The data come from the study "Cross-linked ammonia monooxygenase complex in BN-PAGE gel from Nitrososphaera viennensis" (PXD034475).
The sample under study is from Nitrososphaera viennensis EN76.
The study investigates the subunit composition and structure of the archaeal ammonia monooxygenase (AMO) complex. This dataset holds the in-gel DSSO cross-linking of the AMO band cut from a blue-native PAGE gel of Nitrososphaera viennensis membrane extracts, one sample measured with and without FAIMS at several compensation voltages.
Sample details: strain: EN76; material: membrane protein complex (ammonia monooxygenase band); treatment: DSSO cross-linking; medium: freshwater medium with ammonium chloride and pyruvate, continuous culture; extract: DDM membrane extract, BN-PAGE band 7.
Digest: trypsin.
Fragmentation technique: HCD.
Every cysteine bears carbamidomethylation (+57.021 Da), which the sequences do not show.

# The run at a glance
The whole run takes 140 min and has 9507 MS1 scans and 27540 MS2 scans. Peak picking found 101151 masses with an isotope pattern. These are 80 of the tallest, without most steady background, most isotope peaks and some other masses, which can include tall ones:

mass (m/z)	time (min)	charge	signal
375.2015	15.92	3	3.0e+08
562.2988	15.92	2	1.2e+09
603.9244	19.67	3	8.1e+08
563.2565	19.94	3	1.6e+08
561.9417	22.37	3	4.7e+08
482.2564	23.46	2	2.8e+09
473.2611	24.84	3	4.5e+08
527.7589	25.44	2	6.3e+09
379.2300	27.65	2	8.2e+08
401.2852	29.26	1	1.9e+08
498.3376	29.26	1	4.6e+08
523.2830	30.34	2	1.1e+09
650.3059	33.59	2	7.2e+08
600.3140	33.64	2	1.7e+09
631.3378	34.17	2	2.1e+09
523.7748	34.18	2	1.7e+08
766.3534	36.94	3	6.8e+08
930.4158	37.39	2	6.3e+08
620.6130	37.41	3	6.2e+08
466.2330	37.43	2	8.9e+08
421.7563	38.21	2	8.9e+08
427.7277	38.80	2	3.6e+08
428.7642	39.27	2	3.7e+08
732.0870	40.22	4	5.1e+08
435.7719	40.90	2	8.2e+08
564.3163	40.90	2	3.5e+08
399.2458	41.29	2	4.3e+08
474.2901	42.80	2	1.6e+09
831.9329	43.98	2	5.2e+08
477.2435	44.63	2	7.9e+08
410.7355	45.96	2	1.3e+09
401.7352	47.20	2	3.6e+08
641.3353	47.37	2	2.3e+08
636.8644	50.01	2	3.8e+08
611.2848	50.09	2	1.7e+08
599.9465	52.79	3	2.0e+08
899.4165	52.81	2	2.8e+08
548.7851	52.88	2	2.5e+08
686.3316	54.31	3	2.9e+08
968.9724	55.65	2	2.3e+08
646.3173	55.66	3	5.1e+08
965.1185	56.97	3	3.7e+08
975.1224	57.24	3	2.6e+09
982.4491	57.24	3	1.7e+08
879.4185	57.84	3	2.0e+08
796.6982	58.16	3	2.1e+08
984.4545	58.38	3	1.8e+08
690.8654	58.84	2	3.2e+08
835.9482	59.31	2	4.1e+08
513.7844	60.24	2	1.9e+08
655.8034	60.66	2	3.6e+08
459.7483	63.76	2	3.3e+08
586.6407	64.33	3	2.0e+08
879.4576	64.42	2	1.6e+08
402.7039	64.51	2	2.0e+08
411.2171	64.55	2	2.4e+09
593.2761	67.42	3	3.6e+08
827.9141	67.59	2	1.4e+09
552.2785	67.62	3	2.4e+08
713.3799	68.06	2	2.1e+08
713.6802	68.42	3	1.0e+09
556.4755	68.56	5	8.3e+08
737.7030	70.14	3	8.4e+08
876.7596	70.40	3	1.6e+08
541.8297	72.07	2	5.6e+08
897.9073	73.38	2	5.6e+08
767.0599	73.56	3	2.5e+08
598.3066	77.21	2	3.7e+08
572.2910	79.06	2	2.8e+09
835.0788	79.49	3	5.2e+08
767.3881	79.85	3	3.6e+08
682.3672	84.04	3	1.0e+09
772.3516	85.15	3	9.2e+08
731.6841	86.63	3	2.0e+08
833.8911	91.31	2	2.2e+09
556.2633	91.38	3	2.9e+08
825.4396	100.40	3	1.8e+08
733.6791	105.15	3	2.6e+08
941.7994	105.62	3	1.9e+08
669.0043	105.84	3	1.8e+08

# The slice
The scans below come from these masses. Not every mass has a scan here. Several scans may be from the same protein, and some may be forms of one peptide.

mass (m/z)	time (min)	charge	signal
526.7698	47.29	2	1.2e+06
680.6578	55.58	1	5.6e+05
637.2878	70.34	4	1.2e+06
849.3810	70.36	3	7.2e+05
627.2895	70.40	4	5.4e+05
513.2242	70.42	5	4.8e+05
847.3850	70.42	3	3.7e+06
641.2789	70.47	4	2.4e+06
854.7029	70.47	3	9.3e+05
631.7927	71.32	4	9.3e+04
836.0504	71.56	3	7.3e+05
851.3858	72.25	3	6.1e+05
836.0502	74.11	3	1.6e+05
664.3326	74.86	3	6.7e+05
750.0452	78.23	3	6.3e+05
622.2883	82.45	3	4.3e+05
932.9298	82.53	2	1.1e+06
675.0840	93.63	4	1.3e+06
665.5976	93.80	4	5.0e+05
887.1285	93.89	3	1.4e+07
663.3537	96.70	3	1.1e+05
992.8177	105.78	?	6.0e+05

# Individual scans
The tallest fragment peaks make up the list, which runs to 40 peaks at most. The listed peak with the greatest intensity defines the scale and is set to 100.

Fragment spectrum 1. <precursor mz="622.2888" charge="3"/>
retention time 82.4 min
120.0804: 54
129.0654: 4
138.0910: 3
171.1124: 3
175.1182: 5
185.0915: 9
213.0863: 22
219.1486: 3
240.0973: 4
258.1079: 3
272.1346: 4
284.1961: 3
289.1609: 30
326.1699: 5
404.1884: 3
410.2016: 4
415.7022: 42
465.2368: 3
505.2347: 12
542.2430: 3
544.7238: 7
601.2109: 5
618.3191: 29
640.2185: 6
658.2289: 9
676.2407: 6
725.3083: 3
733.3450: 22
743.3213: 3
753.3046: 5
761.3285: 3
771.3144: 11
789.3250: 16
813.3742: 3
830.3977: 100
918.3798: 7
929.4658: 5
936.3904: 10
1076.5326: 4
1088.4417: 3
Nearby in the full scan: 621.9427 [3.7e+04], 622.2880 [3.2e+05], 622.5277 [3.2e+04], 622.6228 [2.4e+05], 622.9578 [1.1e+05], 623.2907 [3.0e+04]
Peak assignments:
120.0804: Imm-F
171.1124: GI internal
175.1182: y1
213.0863: b2-18
272.1346: y2-17
289.1609: y2
326.1699: PDI internal
404.1884: y3
415.7022: y7^2
465.2368: y8^2
505.2347: y4
542.2430: PDITD internal
601.2109: b6-18
618.3191: y5
658.2289: b7-18
676.2407: b7
733.3450: y6
761.3285: a8
771.3144: b8-18
789.3250: b8
813.3742: y7-17
830.3977: y7
918.3798: b9-18
929.4658: y8
936.3904: b9
1076.5326: y9
Match: ETGDN(+0.98)TGIFVPDITDNR
Certainty: 0.90
Source protein: Uncharacterized protein (NVIE_016740, A0A060HS03)

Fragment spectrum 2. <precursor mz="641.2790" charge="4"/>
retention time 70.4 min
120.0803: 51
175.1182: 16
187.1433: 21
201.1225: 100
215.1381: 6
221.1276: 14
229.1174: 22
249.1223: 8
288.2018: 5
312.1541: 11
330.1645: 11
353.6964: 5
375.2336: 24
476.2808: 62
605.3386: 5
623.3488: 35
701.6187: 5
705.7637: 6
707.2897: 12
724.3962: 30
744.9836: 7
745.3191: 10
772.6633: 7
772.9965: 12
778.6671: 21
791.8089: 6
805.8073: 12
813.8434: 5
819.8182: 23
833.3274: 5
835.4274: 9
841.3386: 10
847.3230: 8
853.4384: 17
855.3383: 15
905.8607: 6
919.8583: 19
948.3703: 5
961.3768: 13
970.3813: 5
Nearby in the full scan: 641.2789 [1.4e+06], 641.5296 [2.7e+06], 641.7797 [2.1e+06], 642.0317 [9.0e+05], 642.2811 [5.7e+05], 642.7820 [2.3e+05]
Peak assignments:
120.0803: Imm-F
175.1182: y1
187.1433: IT-28 internal
201.1225: a2
215.1381: IT internal
221.1276: TF-28 internal
229.1174: b2
249.1223: TF internal
288.2018: y2
312.1541: b3-18
330.1645: b3
353.6964: y6-18^2
375.2336: y3
476.2808: y4
605.3386: y5-18
623.3488: y5
707.2897: y19^3
724.3962: y6
744.9836: y20^3
745.3191: y20^3 iso1
778.6671: y21^3
819.8182: b15^2
835.4274: y7-18
853.4384: y7
855.3383: b16^2
919.8583: b17^2
961.3768: b18-18^2
970.3813: b18^2
Match: DITITYNDPHGDSNGAETFTSIR, carrying a calcium ion in place of two protons (+37.947 Da) at an undetermined site
Certainty: 0.90
Source protein: Uncharacterized protein (NVIE_016740, A0A060HS03)

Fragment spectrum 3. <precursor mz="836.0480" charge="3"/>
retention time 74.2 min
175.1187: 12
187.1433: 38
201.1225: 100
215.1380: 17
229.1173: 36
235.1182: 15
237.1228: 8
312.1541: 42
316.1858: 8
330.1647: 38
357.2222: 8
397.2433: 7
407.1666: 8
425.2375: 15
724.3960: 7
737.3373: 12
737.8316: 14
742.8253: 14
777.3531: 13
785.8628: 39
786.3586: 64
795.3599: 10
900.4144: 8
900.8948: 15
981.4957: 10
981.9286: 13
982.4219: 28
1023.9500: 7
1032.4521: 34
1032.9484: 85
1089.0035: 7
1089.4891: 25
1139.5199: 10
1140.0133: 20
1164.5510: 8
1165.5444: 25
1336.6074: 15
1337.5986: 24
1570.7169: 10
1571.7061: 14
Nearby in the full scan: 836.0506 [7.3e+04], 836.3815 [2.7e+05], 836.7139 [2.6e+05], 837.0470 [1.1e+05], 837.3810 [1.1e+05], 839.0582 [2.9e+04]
Peak assignments: no ion series assigned
Match: none found

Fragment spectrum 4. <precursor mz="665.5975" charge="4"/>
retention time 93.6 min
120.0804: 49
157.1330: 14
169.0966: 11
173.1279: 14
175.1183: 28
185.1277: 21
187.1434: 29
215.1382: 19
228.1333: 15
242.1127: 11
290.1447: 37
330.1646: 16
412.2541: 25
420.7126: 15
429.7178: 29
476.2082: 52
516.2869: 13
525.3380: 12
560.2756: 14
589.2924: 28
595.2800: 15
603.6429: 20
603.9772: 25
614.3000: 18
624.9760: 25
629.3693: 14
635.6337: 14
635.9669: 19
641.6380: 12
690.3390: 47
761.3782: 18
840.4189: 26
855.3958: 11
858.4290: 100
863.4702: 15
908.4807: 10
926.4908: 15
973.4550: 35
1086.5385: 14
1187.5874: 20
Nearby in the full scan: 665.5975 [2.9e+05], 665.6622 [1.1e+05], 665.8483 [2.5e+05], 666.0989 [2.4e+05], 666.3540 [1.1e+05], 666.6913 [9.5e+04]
Peak assignments:
157.1330: a2
169.0966: PA internal
175.1183: y1
185.1277: b2
187.1434: IT-28 internal
215.1382: IT internal
228.1333: IN internal
290.1447: y2
330.1646: TLD internal
412.2541: b4
420.7126: y8-18^2
429.7178: y8^2
476.2082: y4
525.3380: b5
589.2924: y5
690.3390: y6
761.3782: y7
840.4189: y8-18
858.4290: y8
926.4908: b10-18
973.4550: y9
1086.5385: y10
1187.5874: y11
Match: IAINLGSSSTVGATSITLDPATIADDR
Certainty: 0.99
Source protein: Uncharacterized protein (NVIE_016740, A0A060HS03)

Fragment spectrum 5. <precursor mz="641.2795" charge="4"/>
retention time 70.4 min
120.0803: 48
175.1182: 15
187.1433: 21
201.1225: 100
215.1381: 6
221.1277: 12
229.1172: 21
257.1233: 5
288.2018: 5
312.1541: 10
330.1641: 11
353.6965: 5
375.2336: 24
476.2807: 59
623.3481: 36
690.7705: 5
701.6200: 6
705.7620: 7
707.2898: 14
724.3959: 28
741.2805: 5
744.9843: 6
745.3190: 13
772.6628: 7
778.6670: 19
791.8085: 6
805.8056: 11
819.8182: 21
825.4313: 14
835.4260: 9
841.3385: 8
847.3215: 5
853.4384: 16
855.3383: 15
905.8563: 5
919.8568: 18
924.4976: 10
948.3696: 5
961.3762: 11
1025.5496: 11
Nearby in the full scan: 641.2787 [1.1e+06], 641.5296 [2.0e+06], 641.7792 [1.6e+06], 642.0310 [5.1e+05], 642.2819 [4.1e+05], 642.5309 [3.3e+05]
The same precursor as scan 2 and at about the same time. A modification may sit on another residue here, which would move the fragments between the two sites. The peaks in common include that scan's y3, y4, y5, y6, y7, y19^3, y20^3 and y21^3.
Peak assignments:
120.0803: Imm-F
175.1182: y1
187.1433: IT-28 internal
201.1225: a2
215.1381: IT internal
229.1172: b2
288.2018: y2
312.1541: b3-18
330.1641: b3
353.6965: y6-18^2
375.2336: y3
476.2807: y4
623.3481: y5
690.7705: b12^2
707.2898: y19^3
724.3959: y6
744.9843: y20^3
745.3190: y20^3 iso1
778.6670: y21^3
819.8182: b15^2
835.4260: y7-18
853.4384: y7
855.3383: b16^2
919.8568: b17^2
961.3762: b18-18^2
Match: DITITYNDPHGDSNGAETFTSIR with a calcium ion in place of two protons (+37.947 Da) (unlocalised)
Certainty: 0.90
Source protein: Uncharacterized protein (NVIE_016740, A0A060HS03)

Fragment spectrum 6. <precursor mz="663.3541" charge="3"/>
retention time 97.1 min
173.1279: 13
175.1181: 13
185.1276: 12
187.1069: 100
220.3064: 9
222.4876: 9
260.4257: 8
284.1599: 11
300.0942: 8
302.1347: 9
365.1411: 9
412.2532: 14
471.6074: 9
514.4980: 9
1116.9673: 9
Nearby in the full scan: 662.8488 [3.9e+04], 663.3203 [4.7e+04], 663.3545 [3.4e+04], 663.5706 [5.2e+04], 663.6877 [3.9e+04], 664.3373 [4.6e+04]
Relative to scan 4, the neutral mass is about 671.32 Da lighter. Recurring here: scan 4's b2 and b4. Shifted by that mass: that scan's y8 to 187.1069 (y2 here), y9 to 302.1347 (y3 here).
Peak assignments:
185.1276: b2
187.1069: y2
302.1347: y3
412.2532: b4
Match: IAINLGSSSTVGATSITLDPA
Certainty: 0.60
Source protein: Uncharacterized protein (NVIE_016740, A0A060HS03), if the peptide is right

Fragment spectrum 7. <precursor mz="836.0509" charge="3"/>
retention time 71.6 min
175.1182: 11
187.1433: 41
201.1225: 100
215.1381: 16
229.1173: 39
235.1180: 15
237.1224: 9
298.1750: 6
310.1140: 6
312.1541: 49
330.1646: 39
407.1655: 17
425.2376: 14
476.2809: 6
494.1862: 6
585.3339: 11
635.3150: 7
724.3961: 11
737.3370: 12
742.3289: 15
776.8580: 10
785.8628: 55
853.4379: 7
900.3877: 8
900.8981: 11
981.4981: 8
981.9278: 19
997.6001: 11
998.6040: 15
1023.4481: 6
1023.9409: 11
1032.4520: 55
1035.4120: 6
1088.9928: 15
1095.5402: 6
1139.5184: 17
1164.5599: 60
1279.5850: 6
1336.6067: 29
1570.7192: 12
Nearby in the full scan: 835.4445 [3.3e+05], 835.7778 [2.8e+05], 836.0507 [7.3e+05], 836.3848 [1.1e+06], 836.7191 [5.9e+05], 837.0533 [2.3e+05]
Compared with scan 2, the neutral mass is about 55.96 Da lighter. Shared peaks include that scan's b2, b3, y1, y4, y6 and y7.
Peak assignments:
175.1182: y1
187.1433: IT-28 internal
201.1225: a2
215.1381: IT internal
229.1173: b2
235.1180: PH internal
310.1140: HGD internal
312.1541: b3-18
330.1646: b3
407.1655: DPHG internal
425.2376: b4-18
476.2809: y4
494.1862: TYND internal
724.3961: y6
737.3370: y14^2
776.8580: y15-18^2
785.8628: y15^2
853.4379: y7
981.4981: y9
981.9278: y18^2
1023.4481: y19-18^2
1023.9409: y19-17^2
1032.4520: y19^2
1088.9928: y20^2
1095.5402: y10
1139.5184: y21^2
1164.5599: y11
1279.5850: y12
1336.6067: y13
1570.7192: y15
Match: DITITYNDPHGDS(-18.01)NGAETFTSIR
Certainty: 0.85
Source protein: Uncharacterized protein (NVIE_016740, A0A060HS03)

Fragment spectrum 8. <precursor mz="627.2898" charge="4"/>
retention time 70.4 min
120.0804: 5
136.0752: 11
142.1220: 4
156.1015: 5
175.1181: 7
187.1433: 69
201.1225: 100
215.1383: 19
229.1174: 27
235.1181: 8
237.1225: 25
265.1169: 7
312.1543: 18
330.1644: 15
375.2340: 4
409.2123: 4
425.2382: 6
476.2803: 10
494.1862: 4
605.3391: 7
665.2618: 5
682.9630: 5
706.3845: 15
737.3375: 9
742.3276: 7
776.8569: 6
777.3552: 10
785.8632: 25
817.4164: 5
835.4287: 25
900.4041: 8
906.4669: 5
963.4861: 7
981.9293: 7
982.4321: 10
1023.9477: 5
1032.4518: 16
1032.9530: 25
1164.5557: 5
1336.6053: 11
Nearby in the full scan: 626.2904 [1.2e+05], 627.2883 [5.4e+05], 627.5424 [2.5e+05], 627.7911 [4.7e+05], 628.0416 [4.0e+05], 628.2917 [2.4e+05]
Peak assignments:
120.0804: Imm-F
136.0752: Imm-Y
175.1181: y1
187.1433: IT-28 internal
201.1225: a2
215.1383: IT internal
229.1174: b2
235.1181: PH internal
237.1225: TY-28 internal
265.1169: TY internal
312.1543: b3-18
330.1644: b3
375.2340: y3
409.2123: y7-18^2
425.2382: b4-18
476.2803: y4
494.1862: TYND internal
605.3391: y5-18
706.3845: y6
737.3375: y14^2
776.8569: y15-18^2
777.3552: y15-17^2
785.8632: y15^2
817.4164: y7-18
835.4287: y7
900.4041: y17^2
906.4669: y8
963.4861: y9
981.9293: y18^2
982.4321: y18^2 iso1
1023.9477: y19-17^2
1032.4518: y19^2
1032.9530: y19^2 iso1
1164.5557: y11
1336.6053: y13
Match: DITITYNDPHGDSNGAET(-18.01)FTSIR
Certainty: 0.50
Alternatives: DITITYNDPHGDSNGAETFT(-18.01)SIR (0.30)
Source protein: Uncharacterized protein (NVIE_016740, A0A060HS03), if the peptide is right

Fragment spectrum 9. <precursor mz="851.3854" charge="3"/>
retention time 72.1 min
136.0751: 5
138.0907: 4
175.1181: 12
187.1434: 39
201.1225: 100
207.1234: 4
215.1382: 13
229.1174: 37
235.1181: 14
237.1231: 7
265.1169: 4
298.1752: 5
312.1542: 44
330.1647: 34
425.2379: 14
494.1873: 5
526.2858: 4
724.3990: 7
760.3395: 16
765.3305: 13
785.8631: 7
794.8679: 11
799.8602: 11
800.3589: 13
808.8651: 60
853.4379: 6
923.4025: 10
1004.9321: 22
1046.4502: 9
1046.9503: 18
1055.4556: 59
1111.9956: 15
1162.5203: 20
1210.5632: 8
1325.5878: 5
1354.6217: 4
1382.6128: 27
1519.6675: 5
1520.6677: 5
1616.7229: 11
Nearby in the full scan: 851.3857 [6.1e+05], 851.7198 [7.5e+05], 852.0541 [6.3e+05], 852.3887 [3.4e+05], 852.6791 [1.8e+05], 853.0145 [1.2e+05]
Relative to scan 2, this peptide measures about 9.95 Da lighter. Shared peaks include that scan's b2, b3, y1, y6 and y7.
Peak assignments:
136.0751: Imm-Y
175.1181: y1
187.1434: IT-28 internal
201.1225: a2
207.1234: PH-28 internal
215.1382: IT internal
229.1174: b2
235.1181: PH internal
237.1231: TY-28 internal
265.1169: TY internal
312.1542: b3-18
330.1647: b3
425.2379: b4-18
494.1873: TYND internal
526.2858: b5-18
724.3990: y6
760.3395: y14^2
799.8602: y15-18^2
800.3589: y15-17^2
808.8651: y15^2
853.4379: y7
923.4025: y17^2
1004.9321: y18^2
1046.4502: y19-18^2
1046.9503: y19-17^2
1055.4556: y19^2
1111.9956: y20^2
1162.5203: y21^2
1210.5632: y11
1325.5878: y12
1382.6128: y13
1519.6675: y14
1520.6677: y14 iso1
1616.7229: y15
Match: DITITYNDPHGDS(+27.99)NGAETFTSIR
Certainty: 0.85
Source protein: Uncharacterized protein (NVIE_016740, A0A060HS03)

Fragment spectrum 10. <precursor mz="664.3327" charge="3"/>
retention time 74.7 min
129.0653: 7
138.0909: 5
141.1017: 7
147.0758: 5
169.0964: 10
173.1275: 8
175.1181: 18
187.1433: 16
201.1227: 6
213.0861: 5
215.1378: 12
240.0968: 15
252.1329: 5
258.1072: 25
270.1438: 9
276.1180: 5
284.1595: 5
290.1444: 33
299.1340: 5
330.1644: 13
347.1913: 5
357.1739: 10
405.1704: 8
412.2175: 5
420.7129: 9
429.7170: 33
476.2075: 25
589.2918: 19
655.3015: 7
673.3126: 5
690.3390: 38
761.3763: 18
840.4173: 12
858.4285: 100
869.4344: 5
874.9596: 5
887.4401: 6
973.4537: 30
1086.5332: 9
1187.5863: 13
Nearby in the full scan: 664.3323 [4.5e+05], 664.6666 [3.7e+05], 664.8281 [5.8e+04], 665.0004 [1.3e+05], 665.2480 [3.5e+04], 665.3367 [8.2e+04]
Against scan 4, the neutral mass is about 668.38 Da lighter. Recurring here: scan 4's y5, y6, y7, y8, y8^2, y9, y10 and y11.
Peak assignments:
129.0653: GA internal
141.1017: PA-28 internal
147.0758: a2
169.0964: PA internal
173.1275: TV-28 internal
175.1181: y1
187.1433: IT-28 internal
201.1227: TV internal
213.0861: DP internal
215.1378: IT internal
252.1329: PAT-18 internal
258.1072: b3-18
270.1438: PAT internal
276.1180: b3
290.1444: y2
330.1644: TLD internal
357.1739: b4-18
405.1704: y3
420.7129: y8-18^2
429.7170: y8^2
476.2075: y4
589.2918: y5
673.3126: b8-18
690.3390: y6
761.3763: y7
840.4173: y8-18
858.4285: y8
887.4401: b10-18
973.4537: y9
1086.5332: y10
1187.5863: y11
Match: SSTVGATSITLDPATIADDR
Certainty: 0.99
Source protein: Uncharacterized protein (NVIE_016740, A0A060HS03)

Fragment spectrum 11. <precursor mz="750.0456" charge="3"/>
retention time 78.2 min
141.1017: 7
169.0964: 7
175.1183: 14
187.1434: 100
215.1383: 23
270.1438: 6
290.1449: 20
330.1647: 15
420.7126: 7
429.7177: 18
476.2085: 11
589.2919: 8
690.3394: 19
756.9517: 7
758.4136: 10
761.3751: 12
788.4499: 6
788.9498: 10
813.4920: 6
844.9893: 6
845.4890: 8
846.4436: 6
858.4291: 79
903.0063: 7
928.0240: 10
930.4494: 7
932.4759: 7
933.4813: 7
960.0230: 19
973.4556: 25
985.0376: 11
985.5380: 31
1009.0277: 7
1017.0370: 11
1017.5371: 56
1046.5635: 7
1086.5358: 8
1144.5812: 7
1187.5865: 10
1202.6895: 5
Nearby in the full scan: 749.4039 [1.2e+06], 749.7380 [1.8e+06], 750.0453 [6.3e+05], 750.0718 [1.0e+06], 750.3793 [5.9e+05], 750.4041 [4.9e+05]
Compared with scan 10, this peptide measures about 257.14 Da heavier. The peaks in common include scan 10's y5, y6, y7, y8, y8^2, y9, y10 and y11.
Peak assignments:
175.1183: y1
270.1438: PAT internal
290.1449: y2
330.1647: TLD internal
420.7126: y8-18^2
429.7177: y8^2
476.2085: y4
589.2919: y5
690.3394: y6
761.3751: y7
858.4291: y8
930.4494: b11-18
973.4556: y9
1086.5358: y10
1144.5812: b13-18
1187.5865: y11
Match: LGSSSTVGATSITLDPATIADDR
Certainty: 0.90
Source protein: Uncharacterized protein (NVIE_016740, A0A060HS03)

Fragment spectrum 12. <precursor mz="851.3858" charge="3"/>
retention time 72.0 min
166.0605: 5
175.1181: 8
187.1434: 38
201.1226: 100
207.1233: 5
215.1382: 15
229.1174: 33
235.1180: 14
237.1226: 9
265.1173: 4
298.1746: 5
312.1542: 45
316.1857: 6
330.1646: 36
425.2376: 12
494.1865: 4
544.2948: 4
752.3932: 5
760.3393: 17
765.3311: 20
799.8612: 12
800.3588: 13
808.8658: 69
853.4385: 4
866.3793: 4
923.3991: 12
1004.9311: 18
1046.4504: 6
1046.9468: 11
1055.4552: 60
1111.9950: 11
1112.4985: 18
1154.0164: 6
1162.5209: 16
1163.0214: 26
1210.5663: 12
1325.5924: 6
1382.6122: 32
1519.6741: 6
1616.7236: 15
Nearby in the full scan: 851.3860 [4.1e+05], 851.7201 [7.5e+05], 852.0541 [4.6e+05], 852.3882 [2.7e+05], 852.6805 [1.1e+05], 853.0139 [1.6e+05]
Peak assignments:
175.1181: y1
187.1434: IT-28 internal
201.1226: a2
207.1233: PH-28 internal
215.1382: IT internal
229.1174: b2
235.1180: PH internal
237.1226: TY-28 internal
265.1173: TY internal
298.1746: TIT-18 internal
312.1542: b3-18
316.1857: TIT internal
330.1646: b3
425.2376: b4-18
494.1865: TYND internal
544.2948: b5
760.3393: y14^2
799.8612: y15-18^2
800.3588: y15-17^2
808.8658: y15^2
853.4385: y7
866.3793: y16^2
923.3991: y17^2
1004.9311: y18^2
1046.4504: y19-18^2
1046.9468: y19-17^2
1055.4552: y19^2
1111.9950: y20^2
1112.4985: y20^2 iso1
1154.0164: y21-17^2
1162.5209: y21^2
1163.0214: y21^2 iso1
1210.5663: y11
1325.5924: y12
1382.6122: y13
1519.6741: y14
1616.7236: y15
Match: DITITYNDPHGDS(+27.99)NGAETFTSIR
Certainty: 0.30
Alternatives: DITITYNDPHGDSNGAETFTS(+27.99)IR (0.30); DITITYNDPHGDSNGAETFT(+27.99)SIR (0.15); DITITYNDPHGDSNGAET(+27.99)FTSIR (0.15)
Source protein: Uncharacterized protein (NVIE_016740, A0A060HS03)

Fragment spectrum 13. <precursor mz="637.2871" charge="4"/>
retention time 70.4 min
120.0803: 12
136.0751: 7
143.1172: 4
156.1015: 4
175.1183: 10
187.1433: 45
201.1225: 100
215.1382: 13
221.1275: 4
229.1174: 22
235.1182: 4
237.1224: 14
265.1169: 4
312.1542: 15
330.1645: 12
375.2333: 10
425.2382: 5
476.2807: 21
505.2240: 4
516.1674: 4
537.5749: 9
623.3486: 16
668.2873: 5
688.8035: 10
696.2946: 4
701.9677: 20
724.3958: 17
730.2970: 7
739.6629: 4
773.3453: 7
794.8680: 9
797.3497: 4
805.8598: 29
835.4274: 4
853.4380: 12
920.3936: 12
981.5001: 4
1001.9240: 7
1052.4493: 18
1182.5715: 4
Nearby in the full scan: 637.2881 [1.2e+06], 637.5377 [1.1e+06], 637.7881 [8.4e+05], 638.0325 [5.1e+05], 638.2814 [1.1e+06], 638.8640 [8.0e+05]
Against scan 9, the neutral mass is about 6.02 Da lighter. The peaks in common include scan 9's b2, b3, y1, y6 and y7. Shifted by that mass, divided by the ion's charge: scan 9's y15^2 to 805.8598, y17^2 to 920.3936, y18^2 to 1001.9240, y19^2 to 1052.4493.
Peak assignments:
120.0803: Imm-F
136.0751: Imm-Y
175.1183: y1
187.1433: IT-28 internal
201.1225: a2
215.1382: IT internal
229.1174: b2
235.1182: PH internal
237.1224: TY-28 internal
265.1169: TY internal
312.1542: b3-18
330.1645: b3
375.2333: y3
425.2382: b4-18
476.2807: y4
505.2240: y14^3
537.5749: y15^3
623.3486: y5
668.2873: y18^3
688.8035: y13^2
701.9677: y19^3
724.3958: y6
739.6629: y20^3
773.3453: y21^3
797.3497: y15-17^2
805.8598: y15^2
835.4274: y7-18
853.4380: y7
920.3936: y17^2
981.5001: y9
1001.9240: y18^2
1052.4493: y19^2
1182.5715: y11
Match: DITITYNDPHGDSNGAETFTSIR and a sodium ion in place of a proton (+21.982 Da), position not fixed by the fragments
Certainty: 0.90
Source protein: Uncharacterized protein (NVIE_016740, A0A060HS03)

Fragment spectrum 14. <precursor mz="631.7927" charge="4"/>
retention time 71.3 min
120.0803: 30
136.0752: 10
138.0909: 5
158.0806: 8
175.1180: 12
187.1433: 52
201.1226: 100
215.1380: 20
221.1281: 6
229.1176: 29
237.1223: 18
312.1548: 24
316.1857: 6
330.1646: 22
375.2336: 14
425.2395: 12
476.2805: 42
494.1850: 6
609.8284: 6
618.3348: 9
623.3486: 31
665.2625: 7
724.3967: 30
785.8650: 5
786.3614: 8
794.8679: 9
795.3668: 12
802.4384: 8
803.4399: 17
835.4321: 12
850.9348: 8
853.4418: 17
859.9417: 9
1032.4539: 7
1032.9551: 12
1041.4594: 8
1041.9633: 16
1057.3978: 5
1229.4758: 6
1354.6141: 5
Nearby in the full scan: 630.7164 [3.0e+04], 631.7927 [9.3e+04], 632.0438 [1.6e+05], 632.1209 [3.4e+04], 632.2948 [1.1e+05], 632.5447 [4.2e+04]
Compared with scan 7, this peptide measures about 18.01 Da heavier. Recurring here: that scan's b2, b3, y1, y4, y6 and y7. Moved by the same mass, divided by the ion's charge: scan 7's y13 to 1354.6141, y15^2 to 794.8679, y19^2 to 1041.4594.
Peak assignments:
120.0803: Imm-F
136.0752: Imm-Y
175.1180: y1
187.1433: IT-28 internal
201.1226: a2
215.1380: IT internal
229.1176: b2
312.1548: b3-18
316.1857: TIT internal
330.1646: b3
375.2336: y3
425.2395: b4-18
476.2805: y4
494.1850: TYND internal
623.3486: y5
724.3967: y6
785.8650: y15-18^2
786.3614: y15-17^2
794.8679: y15^2
795.3668: y15^2 iso1
835.4321: y7-18
853.4418: y7
1032.4539: y19-18^2
1032.9551: y19-18^2 iso1
1041.4594: y19^2
1041.9633: y19^2 iso1
1354.6141: y13
Match: DITITYNDPHGDSNGAETFTSIR
Certainty: 0.99
Source protein: Uncharacterized protein (NVIE_016740, A0A060HS03)

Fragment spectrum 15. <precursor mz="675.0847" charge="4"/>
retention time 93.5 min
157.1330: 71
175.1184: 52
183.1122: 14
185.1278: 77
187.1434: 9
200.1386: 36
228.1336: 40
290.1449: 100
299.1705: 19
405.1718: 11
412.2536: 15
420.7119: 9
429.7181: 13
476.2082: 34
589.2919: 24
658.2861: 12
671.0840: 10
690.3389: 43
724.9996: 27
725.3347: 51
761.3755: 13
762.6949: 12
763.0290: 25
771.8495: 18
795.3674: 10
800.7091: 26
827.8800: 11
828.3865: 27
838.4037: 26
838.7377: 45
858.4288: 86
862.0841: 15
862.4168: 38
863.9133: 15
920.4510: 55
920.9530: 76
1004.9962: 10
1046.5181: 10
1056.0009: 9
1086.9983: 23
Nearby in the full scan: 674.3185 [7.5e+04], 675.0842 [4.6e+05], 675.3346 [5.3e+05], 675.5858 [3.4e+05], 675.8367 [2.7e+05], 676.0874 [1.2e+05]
Peak assignments:
157.1330: a2
175.1184: y1
185.1278: b2
200.1386: IN-28 internal
228.1336: IN internal
290.1449: y2
299.1705: AIN internal
405.1718: y3
412.2536: b4
420.7119: y8-18^2
429.7181: y8^2
476.2082: y4
589.2919: y5
690.3389: y6
761.3755: y7
827.8800: y16^2
858.4288: y8
1086.9983: y22^2
Match: IAINLGSSSTVGATSITLDPATIADDR and a calcium ion in place of two protons (+37.947 Da), position not fixed by the fragments
Certainty: 0.40
Source protein: Uncharacterized protein (NVIE_016740, A0A060HS03), if the peptide is right

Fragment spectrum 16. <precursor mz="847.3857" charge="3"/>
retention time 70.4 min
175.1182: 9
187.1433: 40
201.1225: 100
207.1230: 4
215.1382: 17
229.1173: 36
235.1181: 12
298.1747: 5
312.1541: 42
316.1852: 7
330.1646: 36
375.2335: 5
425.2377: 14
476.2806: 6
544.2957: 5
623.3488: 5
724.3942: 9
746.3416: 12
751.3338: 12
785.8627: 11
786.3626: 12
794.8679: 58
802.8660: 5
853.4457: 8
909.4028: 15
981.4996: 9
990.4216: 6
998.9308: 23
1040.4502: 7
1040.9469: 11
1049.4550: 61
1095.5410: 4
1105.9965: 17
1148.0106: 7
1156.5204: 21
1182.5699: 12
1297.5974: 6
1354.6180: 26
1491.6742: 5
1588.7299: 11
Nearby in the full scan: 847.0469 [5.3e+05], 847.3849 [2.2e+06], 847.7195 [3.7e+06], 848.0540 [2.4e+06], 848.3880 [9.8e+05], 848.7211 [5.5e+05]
Peak assignments: no ion series assigned
Match: no peptide assigned

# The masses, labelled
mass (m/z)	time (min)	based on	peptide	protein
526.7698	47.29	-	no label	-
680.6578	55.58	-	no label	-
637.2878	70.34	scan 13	DITITYNDPHGDSNGAETFTSIR with a sodium ion in place of a proton (+21.982 Da) (unlocalised)	Uncharacterized protein (A0A060HS03)
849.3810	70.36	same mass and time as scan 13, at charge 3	DITITYNDPHGDSNGAETFTSIR and a sodium ion in place of a proton (+21.982 Da), position not fixed by the fragments	Uncharacterized protein (A0A060HS03)
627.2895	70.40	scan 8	DITITYNDPHGDSNGAET(-18.01)FTSIR (only a guess)	Uncharacterized protein (A0A060HS03), if the peptide is right
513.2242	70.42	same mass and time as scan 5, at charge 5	DITITYNDPHGDSNGAETFTSIR with a calcium ion in place of two protons (+37.947 Da); the site is not settled	Uncharacterized protein (A0A060HS03)
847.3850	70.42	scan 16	no label	-
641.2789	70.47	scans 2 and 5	DITITYNDPHGDSNGAETFTSIR and a calcium ion in place of two protons (+37.947 Da), position not fixed by the fragments	Uncharacterized protein (A0A060HS03)
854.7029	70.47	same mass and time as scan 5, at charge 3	DITITYNDPHGDSNGAETFTSIR and a calcium ion in place of two protons (+37.947 Da), position not fixed by the fragments	Uncharacterized protein (A0A060HS03)
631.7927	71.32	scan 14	DITITYNDPHGDSNGAETFTSIR	Uncharacterized protein (A0A060HS03)
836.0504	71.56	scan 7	DITITYNDPHGDS(-18.01)NGAETFTSIR	Uncharacterized protein (A0A060HS03)
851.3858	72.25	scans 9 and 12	DITITYNDPHGDS(+27.99)NGAETFTSIR	Uncharacterized protein (A0A060HS03)
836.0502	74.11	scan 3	no label	-
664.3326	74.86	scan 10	SSTVGATSITLDPATIADDR	Uncharacterized protein (A0A060HS03)
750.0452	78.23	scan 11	LGSSSTVGATSITLDPATIADDR	Uncharacterized protein (A0A060HS03)
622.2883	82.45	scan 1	ETGDN(+0.98)TGIFVPDITDNR	Uncharacterized protein (A0A060HS03)
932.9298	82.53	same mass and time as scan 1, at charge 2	ETGDN(+0.98)TGIFVPDITDNR	Uncharacterized protein (A0A060HS03)
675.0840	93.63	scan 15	IAINLGSSSTVGATSITLDPATIADDR with a calcium ion in place of two protons (+37.947 Da); the site is not settled (only a guess)	Uncharacterized protein (A0A060HS03), if the peptide is right
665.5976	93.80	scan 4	IAINLGSSSTVGATSITLDPATIADDR	Uncharacterized protein (A0A060HS03)
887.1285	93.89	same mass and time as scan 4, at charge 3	IAINLGSSSTVGATSITLDPATIADDR	Uncharacterized protein (A0A060HS03)
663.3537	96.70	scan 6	IAINLGSSSTVGATSITLDPA (uncertain)	Uncharacterized protein (A0A060HS03), if the peptide is right
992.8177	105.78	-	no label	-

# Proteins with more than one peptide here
- Scans 1, 2, 4, 5, 7, 9, 10, 11, 12, 13 and 14: 5 peptides of Uncharacterized protein (NVIE_016740, A0A060HS03). These scans cover residues 387-453 of its 1202 residues. Scans 6, 8 and 15 may belong here too.